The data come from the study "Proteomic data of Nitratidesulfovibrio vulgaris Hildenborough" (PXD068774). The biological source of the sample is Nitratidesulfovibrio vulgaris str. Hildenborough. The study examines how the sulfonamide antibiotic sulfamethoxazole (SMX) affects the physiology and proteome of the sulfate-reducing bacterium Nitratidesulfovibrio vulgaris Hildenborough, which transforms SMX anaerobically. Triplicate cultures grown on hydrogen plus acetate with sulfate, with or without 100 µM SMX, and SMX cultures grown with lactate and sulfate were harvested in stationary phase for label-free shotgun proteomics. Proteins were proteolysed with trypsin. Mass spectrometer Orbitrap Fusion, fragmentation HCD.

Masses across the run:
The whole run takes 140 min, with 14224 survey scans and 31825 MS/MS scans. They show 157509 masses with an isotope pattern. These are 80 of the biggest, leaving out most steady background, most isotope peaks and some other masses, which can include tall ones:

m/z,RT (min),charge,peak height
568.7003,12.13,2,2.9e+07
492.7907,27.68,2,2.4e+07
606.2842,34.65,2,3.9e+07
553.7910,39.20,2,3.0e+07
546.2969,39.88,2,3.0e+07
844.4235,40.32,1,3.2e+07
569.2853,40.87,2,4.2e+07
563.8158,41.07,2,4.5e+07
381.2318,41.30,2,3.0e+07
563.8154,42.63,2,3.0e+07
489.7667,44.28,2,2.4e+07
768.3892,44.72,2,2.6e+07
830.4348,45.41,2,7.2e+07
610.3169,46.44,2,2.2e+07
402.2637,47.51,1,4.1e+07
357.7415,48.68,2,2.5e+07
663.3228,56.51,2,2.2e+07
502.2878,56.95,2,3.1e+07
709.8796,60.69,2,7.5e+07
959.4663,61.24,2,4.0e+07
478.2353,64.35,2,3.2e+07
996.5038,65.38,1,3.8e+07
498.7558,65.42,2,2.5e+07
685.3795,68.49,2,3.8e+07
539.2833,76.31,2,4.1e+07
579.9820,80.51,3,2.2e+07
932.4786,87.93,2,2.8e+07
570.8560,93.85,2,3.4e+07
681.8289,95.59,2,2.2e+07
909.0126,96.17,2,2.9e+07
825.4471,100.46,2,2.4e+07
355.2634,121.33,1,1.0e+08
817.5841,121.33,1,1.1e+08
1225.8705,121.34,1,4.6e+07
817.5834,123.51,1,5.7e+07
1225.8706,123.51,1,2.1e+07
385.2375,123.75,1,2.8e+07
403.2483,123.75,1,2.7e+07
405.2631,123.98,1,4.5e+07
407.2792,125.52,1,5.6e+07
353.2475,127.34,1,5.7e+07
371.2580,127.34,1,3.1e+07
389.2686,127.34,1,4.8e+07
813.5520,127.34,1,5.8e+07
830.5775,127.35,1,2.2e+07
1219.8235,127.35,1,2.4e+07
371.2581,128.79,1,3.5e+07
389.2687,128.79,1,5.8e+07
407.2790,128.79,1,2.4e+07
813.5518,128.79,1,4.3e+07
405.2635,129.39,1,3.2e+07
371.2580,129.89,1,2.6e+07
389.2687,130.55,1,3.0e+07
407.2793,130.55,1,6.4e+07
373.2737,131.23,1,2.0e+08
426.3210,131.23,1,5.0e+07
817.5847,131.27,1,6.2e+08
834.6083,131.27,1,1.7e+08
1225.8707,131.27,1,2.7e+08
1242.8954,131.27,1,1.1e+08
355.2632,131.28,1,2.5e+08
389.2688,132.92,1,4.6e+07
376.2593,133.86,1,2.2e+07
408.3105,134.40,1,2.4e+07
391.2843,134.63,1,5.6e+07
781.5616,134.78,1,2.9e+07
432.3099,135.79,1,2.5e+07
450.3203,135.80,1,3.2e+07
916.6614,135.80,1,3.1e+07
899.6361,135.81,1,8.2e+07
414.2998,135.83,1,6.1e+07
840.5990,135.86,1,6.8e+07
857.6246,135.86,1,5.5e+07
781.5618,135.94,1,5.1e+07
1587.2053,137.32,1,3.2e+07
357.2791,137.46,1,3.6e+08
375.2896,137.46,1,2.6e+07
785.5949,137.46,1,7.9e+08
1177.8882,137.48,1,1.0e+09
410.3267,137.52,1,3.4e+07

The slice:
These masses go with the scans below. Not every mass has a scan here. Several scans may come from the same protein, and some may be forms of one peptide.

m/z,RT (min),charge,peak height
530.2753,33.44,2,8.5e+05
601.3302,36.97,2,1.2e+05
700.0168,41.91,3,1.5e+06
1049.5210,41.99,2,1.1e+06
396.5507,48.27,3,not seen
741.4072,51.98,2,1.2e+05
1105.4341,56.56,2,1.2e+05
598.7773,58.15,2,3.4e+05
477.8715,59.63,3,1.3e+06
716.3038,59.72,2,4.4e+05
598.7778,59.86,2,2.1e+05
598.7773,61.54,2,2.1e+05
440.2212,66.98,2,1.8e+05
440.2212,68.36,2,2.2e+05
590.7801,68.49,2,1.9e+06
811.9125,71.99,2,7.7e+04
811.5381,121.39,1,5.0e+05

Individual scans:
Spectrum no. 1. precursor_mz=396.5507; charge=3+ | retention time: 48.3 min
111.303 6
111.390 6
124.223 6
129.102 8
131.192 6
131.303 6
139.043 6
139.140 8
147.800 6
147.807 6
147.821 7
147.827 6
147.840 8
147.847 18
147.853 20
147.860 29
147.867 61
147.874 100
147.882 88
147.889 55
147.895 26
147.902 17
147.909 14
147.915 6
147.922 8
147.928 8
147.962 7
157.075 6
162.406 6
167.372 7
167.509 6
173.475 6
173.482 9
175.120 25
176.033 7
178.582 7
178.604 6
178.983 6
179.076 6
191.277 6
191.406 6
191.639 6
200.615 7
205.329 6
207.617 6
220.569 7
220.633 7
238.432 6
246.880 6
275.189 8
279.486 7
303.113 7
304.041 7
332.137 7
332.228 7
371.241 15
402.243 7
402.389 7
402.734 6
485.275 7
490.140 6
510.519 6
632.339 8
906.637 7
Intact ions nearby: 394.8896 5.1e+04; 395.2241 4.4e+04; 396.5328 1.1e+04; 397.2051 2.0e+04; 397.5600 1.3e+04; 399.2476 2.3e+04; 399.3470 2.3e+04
Labelled peaks:
175.120  y1
402.243  y3
485.275  b4
632.339  y5
Likeliest peptide: KENIAETLNR
P(correct): 0.90

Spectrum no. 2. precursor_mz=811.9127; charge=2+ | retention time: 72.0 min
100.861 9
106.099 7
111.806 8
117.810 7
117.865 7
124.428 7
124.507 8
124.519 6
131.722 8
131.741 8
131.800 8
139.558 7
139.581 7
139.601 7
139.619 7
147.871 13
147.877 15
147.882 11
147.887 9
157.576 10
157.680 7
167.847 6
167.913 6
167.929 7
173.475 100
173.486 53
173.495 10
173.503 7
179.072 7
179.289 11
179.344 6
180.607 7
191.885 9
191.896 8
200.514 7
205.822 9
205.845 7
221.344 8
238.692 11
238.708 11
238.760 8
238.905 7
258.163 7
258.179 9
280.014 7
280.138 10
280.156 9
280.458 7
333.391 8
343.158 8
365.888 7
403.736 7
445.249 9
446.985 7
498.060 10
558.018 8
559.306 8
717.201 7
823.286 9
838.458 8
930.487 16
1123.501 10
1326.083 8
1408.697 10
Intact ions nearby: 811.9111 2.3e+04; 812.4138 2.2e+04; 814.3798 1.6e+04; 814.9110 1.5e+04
Labelled peaks:
559.306  y4
930.487  y8
1408.697  y12
Likeliest peptide: TLSDLYAQATPTWR
P(correct): 0.60

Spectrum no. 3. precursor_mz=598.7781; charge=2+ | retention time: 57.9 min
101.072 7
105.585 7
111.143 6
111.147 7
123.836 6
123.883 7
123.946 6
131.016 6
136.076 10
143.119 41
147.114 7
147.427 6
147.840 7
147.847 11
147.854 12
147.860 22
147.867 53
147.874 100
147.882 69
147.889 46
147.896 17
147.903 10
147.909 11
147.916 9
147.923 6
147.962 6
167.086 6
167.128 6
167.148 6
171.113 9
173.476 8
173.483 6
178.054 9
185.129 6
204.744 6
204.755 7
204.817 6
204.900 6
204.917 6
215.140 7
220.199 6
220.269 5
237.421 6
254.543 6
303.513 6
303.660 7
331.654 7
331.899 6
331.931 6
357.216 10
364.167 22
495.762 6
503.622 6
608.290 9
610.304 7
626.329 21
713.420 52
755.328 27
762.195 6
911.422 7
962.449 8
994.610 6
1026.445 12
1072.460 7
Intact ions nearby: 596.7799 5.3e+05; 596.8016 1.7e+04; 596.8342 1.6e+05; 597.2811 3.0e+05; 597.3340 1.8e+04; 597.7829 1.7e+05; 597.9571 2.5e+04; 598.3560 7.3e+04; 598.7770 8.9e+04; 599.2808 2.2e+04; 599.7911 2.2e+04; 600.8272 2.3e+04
Labelled peaks:
143.119  a2
147.114  y1
171.113  b2
364.167  y3
608.290  y5
755.328  y6
911.422  y8
962.449  y9-CH4SO
1026.445  y9
Likeliest peptide: GIDGVM(+15.99)MLGC(+57.02)K
P(correct): 0.95

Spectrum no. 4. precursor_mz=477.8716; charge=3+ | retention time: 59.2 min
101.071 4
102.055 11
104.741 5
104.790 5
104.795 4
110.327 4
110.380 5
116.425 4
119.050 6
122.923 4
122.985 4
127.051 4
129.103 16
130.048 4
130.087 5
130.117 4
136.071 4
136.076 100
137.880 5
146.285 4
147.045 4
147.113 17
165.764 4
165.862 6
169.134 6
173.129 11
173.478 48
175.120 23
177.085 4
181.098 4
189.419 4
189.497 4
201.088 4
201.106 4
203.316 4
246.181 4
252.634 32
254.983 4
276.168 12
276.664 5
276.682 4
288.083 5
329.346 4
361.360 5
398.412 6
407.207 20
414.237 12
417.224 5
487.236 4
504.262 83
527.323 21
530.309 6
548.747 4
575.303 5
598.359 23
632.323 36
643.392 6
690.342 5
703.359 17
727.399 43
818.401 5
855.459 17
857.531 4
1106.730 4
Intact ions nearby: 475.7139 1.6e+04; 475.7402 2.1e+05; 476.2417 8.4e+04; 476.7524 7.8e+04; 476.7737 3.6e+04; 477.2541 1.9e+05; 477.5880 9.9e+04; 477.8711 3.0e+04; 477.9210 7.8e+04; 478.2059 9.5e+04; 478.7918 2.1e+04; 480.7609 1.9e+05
Labelled peaks:
101.071  Q immonium
129.103  y1-H2O
130.087  y1-NH3
136.076  Y immonium
147.113  y1
246.181  y2
530.309  y4
548.747  y8++
690.342  y5
818.401  y6
Likeliest peptide: YGDDYQC(+57.02)HFVK
P(correct): 0.99

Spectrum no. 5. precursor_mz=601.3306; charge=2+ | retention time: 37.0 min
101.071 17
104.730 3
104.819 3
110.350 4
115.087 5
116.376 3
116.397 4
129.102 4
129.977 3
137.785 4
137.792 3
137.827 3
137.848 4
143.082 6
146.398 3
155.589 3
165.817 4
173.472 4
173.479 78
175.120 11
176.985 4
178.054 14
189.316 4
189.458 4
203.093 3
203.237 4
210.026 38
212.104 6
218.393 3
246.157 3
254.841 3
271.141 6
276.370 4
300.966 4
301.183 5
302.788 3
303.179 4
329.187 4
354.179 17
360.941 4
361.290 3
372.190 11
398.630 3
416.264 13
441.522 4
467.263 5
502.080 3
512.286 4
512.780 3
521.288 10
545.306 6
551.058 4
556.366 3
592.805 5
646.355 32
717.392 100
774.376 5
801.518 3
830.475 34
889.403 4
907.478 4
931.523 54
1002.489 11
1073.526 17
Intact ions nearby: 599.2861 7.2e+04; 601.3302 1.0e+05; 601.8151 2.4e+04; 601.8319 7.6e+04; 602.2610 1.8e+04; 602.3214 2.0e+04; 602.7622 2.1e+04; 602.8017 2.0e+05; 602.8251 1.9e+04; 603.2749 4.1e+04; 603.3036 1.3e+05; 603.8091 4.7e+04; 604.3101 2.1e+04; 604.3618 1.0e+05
Labelled peaks:
101.071  Q immonium
115.087  a2
143.082  b2
175.120  y1
246.157  y2
271.141  b3
303.179  y3
354.179  b4-H2O
372.190  b4
416.264  y4
467.263  b5-H2O
521.288  y10-H2O++
545.306  y5
646.355  y6
717.392  y7
830.475  y8
931.523  y9
Likeliest peptide: AAQTIATEIGAR
P(correct): 0.99
Looks chimeric with: KALDQDIENR (2+), giving y6 774.376, y7 889.403, y8 1002.489, y9 1073.526

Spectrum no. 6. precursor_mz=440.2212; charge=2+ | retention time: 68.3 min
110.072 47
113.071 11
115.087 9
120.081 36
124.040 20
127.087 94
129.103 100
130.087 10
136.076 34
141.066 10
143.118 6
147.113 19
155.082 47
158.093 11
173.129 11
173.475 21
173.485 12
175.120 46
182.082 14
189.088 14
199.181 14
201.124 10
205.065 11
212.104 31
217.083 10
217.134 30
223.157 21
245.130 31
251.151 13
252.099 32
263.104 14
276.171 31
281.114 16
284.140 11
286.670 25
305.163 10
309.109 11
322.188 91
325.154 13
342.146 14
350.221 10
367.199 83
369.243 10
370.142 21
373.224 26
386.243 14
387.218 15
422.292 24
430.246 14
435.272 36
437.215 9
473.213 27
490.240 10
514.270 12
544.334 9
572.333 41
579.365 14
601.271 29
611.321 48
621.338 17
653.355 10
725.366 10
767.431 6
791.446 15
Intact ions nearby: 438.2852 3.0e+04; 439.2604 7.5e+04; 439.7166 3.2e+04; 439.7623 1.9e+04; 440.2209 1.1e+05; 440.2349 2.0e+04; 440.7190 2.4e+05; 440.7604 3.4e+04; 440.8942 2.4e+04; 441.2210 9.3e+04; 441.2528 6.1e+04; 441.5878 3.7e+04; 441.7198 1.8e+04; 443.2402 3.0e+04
Labelled peaks:
120.081  F immonium
127.087  a2
136.076  Y immonium
155.082  b2
182.082  y1
252.099  b3-NH3
367.199  y3
373.224  int PFK
430.246  int PFKG
514.270  y4
611.321  y5
725.366  y6
Likeliest peptide: GPNPFKGY
P(correct): 0.99

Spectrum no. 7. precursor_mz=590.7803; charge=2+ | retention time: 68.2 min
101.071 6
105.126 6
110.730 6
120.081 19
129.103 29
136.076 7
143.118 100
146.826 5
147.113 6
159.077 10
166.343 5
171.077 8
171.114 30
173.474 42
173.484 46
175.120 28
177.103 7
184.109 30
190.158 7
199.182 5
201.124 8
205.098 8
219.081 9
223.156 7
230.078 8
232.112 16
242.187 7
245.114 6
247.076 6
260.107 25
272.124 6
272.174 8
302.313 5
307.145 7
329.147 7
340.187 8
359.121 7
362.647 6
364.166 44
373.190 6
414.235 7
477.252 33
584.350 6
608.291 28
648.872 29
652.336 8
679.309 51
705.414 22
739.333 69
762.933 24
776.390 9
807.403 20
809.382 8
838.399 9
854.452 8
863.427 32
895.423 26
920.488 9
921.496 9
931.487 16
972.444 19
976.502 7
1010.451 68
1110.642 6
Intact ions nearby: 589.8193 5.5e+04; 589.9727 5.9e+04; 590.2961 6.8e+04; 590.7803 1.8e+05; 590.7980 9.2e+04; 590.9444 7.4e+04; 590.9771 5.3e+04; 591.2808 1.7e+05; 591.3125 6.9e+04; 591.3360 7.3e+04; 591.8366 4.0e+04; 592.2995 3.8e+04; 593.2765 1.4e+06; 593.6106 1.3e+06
Compared with scan 3, the neutral mass is about 16.00 Da lighter. Recurring here: scan 3's b2, y1, y3 and y5. Shifted by that mass: that scan's y6 to 739.333, y8 to 895.423, y9 to 1010.451.
Labelled peaks:
129.103  y1-H2O
143.118  a2
147.113  y1
171.114  b2
272.124  int DGV
307.145  y2
364.166  y3
477.252  y4
608.291  y5
739.333  y6
838.399  y7
895.423  y8
1010.451  y9
Likeliest peptide: GIDGVMMLGC(+57.02)K
P(correct): 0.99

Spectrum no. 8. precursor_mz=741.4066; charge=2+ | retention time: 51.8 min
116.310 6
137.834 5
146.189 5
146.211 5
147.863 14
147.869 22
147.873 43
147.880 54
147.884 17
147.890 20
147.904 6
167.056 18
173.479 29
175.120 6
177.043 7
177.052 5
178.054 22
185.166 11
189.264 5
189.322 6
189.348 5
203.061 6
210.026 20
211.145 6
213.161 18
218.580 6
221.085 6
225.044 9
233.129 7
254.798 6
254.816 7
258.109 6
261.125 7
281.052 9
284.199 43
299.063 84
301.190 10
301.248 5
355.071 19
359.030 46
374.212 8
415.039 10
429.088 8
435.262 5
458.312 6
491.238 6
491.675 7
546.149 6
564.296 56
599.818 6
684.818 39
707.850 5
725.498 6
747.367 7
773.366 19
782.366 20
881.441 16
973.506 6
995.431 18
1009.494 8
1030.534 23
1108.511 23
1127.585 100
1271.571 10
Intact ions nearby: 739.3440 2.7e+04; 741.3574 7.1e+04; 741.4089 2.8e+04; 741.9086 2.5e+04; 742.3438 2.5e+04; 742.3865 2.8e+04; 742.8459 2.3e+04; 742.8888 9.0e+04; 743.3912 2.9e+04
Labelled peaks:
175.120  y1
185.166  a2
213.161  b2
258.109  int AAD
284.199  b3
458.312  y4
564.296  y13++
599.818  y14++
973.506  y11
1030.534  y12
1127.585  y13
Likeliest peptide: LVAAPGGGGSAADVLAR
P(correct): 0.90

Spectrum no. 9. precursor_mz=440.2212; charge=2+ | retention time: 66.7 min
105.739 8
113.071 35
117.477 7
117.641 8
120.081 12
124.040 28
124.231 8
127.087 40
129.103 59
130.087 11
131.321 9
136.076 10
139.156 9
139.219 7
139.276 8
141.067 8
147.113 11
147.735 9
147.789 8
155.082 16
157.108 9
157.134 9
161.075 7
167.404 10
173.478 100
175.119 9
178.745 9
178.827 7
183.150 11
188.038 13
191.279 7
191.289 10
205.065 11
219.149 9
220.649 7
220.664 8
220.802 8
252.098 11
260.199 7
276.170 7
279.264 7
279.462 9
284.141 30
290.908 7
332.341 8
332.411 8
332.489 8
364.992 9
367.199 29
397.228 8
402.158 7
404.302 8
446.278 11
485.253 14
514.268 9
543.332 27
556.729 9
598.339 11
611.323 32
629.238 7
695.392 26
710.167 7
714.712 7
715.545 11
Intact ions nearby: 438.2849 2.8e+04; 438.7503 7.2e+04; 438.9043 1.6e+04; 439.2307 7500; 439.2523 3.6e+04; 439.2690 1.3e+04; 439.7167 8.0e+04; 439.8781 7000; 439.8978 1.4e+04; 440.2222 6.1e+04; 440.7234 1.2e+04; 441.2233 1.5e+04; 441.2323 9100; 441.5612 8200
The same precursor as scan 6, but 2 min earlier. Shared peaks include that scan's b2, y3, y4 and y5.
Labelled peaks:
120.081  F immonium
127.087  a2
136.076  Y immonium
155.082  b2
252.098  b3-NH3
367.199  y3
514.268  y4
611.323  y5
Likeliest peptide: GPNPFKGY
P(correct): 0.95

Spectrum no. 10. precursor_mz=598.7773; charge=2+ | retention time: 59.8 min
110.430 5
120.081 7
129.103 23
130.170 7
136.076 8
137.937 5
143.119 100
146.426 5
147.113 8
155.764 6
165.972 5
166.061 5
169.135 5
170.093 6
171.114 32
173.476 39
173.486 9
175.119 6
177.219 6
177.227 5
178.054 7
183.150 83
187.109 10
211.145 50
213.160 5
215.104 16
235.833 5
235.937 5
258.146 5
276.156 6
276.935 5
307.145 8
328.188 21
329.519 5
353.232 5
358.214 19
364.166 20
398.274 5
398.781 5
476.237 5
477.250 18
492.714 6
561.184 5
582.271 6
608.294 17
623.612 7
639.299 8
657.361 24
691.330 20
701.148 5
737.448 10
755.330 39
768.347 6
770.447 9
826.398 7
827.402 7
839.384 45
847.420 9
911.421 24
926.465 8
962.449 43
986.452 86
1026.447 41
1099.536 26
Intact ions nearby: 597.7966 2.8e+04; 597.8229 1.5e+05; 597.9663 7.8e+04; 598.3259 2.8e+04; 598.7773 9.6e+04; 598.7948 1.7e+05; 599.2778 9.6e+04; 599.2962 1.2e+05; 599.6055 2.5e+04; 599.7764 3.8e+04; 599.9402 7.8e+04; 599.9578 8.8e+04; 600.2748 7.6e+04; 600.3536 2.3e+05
Same precursor as scan 3, but 2 min later. Shared peaks include scan 3's b2, y1, y3, y5, y6, y8 and y9.
Labelled peaks:
129.103  y1-H2O
143.119  a2
147.113  y1
171.114  b2
258.146  a3
307.145  y2
364.166  y3
477.250  y4
608.294  y5
691.330  y6-CH4SO
755.330  y6
847.420  y8-CH4SO
911.421  y8
962.449  y9-CH4SO
986.452  b10-CH4SO
1026.447  y9
Likeliest peptide: GIDGVM(+15.99)MLGC(+57.02)K
P(correct): 0.95

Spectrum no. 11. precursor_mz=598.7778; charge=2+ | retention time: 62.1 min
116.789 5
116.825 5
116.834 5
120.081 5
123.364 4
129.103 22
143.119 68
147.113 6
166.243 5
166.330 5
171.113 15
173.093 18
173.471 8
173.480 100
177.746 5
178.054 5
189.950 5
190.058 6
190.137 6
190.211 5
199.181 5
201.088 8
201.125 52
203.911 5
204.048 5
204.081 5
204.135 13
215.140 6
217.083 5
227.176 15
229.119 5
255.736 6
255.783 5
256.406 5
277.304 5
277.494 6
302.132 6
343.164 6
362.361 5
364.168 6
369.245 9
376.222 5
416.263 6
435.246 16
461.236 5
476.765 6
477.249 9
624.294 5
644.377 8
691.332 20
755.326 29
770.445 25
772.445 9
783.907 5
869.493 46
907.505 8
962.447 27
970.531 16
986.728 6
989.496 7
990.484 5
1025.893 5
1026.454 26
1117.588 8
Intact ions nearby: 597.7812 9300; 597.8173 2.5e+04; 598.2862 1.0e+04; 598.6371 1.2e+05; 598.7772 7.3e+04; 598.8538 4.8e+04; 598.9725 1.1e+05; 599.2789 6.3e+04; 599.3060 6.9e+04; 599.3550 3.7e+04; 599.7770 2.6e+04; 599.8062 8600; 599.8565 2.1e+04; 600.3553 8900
Same precursor as scan 3, but 4 min later. A modification may sit on another residue here, which would move the fragments between the two sites. The peaks in common include scan 3's b2, y1, y3, y6 and y9.
Labelled peaks:
129.103  y1-H2O
143.119  a2
147.113  y1
171.113  b2
343.164  b4
364.168  y3
477.249  y4
624.294  y5
691.332  y6-CH4SO
755.326  y6
962.447  y9-CH4SO
1026.454  y9
Likeliest peptide: GIDGVMM(+15.99)LGC(+57.02)K
P(correct): 0.85
Could also be: GIDGVM(+15.99)MLGC(+57.02)K, 0.15
Looks chimeric with: ILTPQIDGLAR (2+), giving b2 227.176, y4 416.263, y6 644.377, y8 869.493, y9 970.531

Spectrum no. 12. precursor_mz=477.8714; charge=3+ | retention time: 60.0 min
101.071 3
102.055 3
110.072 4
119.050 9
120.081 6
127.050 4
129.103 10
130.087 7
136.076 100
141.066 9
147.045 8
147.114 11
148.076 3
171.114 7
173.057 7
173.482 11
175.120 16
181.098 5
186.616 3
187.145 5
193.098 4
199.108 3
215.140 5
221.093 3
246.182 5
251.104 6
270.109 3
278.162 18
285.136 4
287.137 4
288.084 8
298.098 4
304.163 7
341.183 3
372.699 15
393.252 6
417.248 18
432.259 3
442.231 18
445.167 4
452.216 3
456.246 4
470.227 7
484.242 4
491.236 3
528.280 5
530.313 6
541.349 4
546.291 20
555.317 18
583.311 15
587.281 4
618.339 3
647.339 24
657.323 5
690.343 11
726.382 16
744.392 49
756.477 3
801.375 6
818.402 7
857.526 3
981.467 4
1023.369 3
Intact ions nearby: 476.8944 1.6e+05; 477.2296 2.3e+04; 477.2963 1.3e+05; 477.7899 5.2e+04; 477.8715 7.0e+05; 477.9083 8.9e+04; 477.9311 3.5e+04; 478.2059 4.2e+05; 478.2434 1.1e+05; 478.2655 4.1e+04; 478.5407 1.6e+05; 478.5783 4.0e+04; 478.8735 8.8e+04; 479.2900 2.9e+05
The same precursor as scan 4. Recurring here: that scan's y1, y2, y4, y5 and y6.
Labelled peaks:
101.071  Q immonium
110.072  H immonium
120.081  F immonium
129.103  y1-H2O
130.087  y1-NH3
136.076  Y immonium
147.114  y1
193.098  a2
221.093  b2
246.182  y2
288.084  int GDD
393.252  y3
445.167  int C(+57.02)HF
491.236  y7++
530.313  y4
690.343  y5
801.375  y6-NH3
818.402  y6
981.467  y7
Likeliest peptide: YGDDYQC(+57.02)HFVK
P(correct): 0.99

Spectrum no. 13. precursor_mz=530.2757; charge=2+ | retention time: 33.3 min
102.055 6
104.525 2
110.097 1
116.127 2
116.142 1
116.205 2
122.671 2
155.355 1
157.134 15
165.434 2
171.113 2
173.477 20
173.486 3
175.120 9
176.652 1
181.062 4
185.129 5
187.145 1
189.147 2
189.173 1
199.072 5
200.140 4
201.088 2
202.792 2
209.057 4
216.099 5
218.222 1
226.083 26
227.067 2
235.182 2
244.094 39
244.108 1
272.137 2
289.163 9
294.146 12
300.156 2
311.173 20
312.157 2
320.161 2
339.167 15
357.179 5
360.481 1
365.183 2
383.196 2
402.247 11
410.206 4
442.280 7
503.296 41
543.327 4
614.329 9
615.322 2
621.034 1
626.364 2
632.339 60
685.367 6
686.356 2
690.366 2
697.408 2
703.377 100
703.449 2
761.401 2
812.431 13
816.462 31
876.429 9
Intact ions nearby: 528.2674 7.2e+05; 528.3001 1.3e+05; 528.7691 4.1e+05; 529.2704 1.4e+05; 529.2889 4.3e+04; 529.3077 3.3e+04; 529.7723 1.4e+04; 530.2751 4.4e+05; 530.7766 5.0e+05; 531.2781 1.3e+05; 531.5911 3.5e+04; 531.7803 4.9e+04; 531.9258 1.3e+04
Compared with scan 1, this peptide measures about 128.09 Da lighter. The peaks in common include scan 1's y1, y3 and y5. Shifted by that mass: that scan's b4 to 357.179 (b3 here).
Labelled peaks:
102.055  a1
175.120  y1
201.088  int AE
216.099  a2
226.083  b2-H2O
227.067  b2-NH3
244.094  b2
272.137  y2-NH3
289.163  y2
339.167  b3-H2O
357.179  b3
402.247  y3
410.206  b4-H2O
503.296  y4
614.329  y5-H2O
632.339  y5
685.367  y6-H2O
686.356  y6-NH3
703.377  y6
816.462  y7
Likeliest peptide: ENIAETLNR
P(correct): 0.99
Looks chimeric with: AIDAM(+15.99)TPIGR (2+), giving b2 185.129, b3 300.156, y4 442.280, y5 543.327, y6 690.366, y7 761.401, y8 876.429

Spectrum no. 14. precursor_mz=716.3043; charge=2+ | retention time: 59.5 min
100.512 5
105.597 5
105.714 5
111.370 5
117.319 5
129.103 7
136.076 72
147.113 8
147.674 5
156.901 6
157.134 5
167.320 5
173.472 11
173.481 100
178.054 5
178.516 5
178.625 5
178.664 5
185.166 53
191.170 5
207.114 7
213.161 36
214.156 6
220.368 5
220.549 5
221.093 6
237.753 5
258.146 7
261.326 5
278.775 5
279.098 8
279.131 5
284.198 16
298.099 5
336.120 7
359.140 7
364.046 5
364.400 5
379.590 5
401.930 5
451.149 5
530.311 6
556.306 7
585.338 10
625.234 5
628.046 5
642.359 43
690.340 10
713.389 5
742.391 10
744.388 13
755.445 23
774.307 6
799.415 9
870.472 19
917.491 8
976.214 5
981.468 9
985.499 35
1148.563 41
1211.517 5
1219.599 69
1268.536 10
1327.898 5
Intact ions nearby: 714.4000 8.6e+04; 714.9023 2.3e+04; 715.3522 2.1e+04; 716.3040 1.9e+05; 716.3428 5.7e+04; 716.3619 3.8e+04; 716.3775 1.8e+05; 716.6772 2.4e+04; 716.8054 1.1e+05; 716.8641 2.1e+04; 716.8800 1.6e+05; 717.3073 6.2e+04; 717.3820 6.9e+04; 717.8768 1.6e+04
Same neutral mass as scan 4, in a different charge state and at about the same time. Shared peaks include scan 4's y1, y4 and y5.
Labelled peaks:
129.103  y1-H2O
136.076  Y immonium
147.113  y1
221.093  b2
336.120  b3
451.149  b4
530.311  y4
690.340  y5
981.468  y7
1211.517  y9
1268.536  y10
Likeliest peptide: YGDDYQC(+57.02)HFVK
P(correct): 0.99
Looks chimeric with: VIAYDDLGPEAIR (2+), giving b2 213.161, b3 284.198, y5 585.338, y6 642.359, y7 755.445, y8 870.472, y9 985.499, y10 1148.563, y11 1219.599

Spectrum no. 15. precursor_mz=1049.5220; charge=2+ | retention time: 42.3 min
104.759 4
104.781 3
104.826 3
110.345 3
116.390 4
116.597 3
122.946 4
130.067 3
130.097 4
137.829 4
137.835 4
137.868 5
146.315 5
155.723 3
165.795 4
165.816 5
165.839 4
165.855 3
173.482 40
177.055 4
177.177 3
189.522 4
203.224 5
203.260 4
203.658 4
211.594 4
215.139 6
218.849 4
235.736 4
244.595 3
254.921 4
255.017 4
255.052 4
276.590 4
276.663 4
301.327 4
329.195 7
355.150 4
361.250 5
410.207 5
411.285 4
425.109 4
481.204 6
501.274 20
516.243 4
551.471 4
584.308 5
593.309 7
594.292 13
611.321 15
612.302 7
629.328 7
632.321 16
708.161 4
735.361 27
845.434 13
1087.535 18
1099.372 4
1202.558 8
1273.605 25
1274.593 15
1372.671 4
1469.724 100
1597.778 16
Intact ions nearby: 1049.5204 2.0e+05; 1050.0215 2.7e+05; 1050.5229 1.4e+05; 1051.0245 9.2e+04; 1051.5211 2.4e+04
Labelled peaks:
215.139  b2
329.195  y3
501.274  b5
611.321  b7-H2O
612.302  b7-NH3
629.328  b7
632.321  y6
735.361  y14++
845.434  y8
1087.535  y10
1202.558  y11
1273.605  y12
1372.671  y13
1469.724  y14
1597.778  b16
Likeliest peptide: LTTNAGAPVADNQNVMTAGPR
P(correct): 0.99

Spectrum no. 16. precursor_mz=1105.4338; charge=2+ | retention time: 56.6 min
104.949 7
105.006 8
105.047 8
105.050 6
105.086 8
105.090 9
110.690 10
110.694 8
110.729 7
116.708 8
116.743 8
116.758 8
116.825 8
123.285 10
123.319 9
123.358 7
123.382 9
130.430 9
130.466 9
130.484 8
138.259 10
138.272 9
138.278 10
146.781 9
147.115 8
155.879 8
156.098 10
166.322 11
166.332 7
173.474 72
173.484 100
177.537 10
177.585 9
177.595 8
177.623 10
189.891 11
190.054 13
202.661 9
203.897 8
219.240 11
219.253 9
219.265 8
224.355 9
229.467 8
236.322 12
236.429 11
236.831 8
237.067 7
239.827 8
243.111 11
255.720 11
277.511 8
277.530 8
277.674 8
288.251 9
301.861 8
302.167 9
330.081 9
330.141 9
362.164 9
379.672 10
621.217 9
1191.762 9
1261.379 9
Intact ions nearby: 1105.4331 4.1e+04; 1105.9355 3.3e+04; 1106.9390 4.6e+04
Labelled peaks: -
Likeliest peptide: no reliable match

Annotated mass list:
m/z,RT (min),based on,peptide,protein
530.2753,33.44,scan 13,ENIAETLNR,"Heterodisulfide reductase, iron-sulfur-binding subunit, putative (Q72DT0)"
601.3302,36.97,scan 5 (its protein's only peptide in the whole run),AAQTIATEIGAR,"Cation ABC transporter, periplasmc-binding protein (Q72CE0) (rests on one peptide)"
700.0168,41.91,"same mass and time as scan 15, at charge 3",LTTNAGAPVADNQNVMTAGPR,katA
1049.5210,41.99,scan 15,LTTNAGAPVADNQNVMTAGPR,katA
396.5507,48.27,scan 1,KENIAETLNR,"Heterodisulfide reductase, iron-sulfur-binding subunit, putative (Q72DT0)"
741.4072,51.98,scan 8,LVAAPGGGGSAADVLAR,Leucine-binding protein domain-containing protein (Q72DW9)
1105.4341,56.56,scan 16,unknown,-
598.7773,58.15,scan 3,GIDGVM(+15.99)MLGC(+57.02)K,"Heterodisulfide reductase, iron-sulfur-binding subunit, putative (Q72DT0)"
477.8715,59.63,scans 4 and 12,YGDDYQC(+57.02)HFVK,"Heterodisulfide reductase, iron-sulfur-binding subunit, putative (Q72DT0)"
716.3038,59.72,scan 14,YGDDYQC(+57.02)HFVK,"Heterodisulfide reductase, iron-sulfur-binding subunit, putative (Q72DT0)"
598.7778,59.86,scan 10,GIDGVM(+15.99)MLGC(+57.02)K,"Heterodisulfide reductase, iron-sulfur-binding subunit, putative (Q72DT0)"
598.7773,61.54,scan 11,GIDGVMM(+15.99)LGC(+57.02)K (site uncertain),"Heterodisulfide reductase, iron-sulfur-binding subunit, putative (Q72DT0)"
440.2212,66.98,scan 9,GPNPFKGY,"Heterodisulfide reductase, iron-sulfur-binding subunit, putative (Q72DT0)"
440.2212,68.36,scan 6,GPNPFKGY,"Heterodisulfide reductase, iron-sulfur-binding subunit, putative (Q72DT0)"
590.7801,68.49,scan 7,GIDGVMMLGC(+57.02)K,"Heterodisulfide reductase, iron-sulfur-binding subunit, putative (Q72DT0)"
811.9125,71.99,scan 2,TLSDLYAQATPTWR (uncertain),"Leucine-binding protein domain-containing protein (Q72DW9), if the peptide is right"
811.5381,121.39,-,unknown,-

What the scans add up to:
- Scans 1, 3, 4, 6, 7, 9, 10, 11, 12, 13 and 14: 5 peptides of Heterodisulfide reductase, iron-sulfur-binding subunit, putative (DVU_0849, Q72DT0). These scans cover residues 676-697, 706-715 and 751-758 of its 758 residues.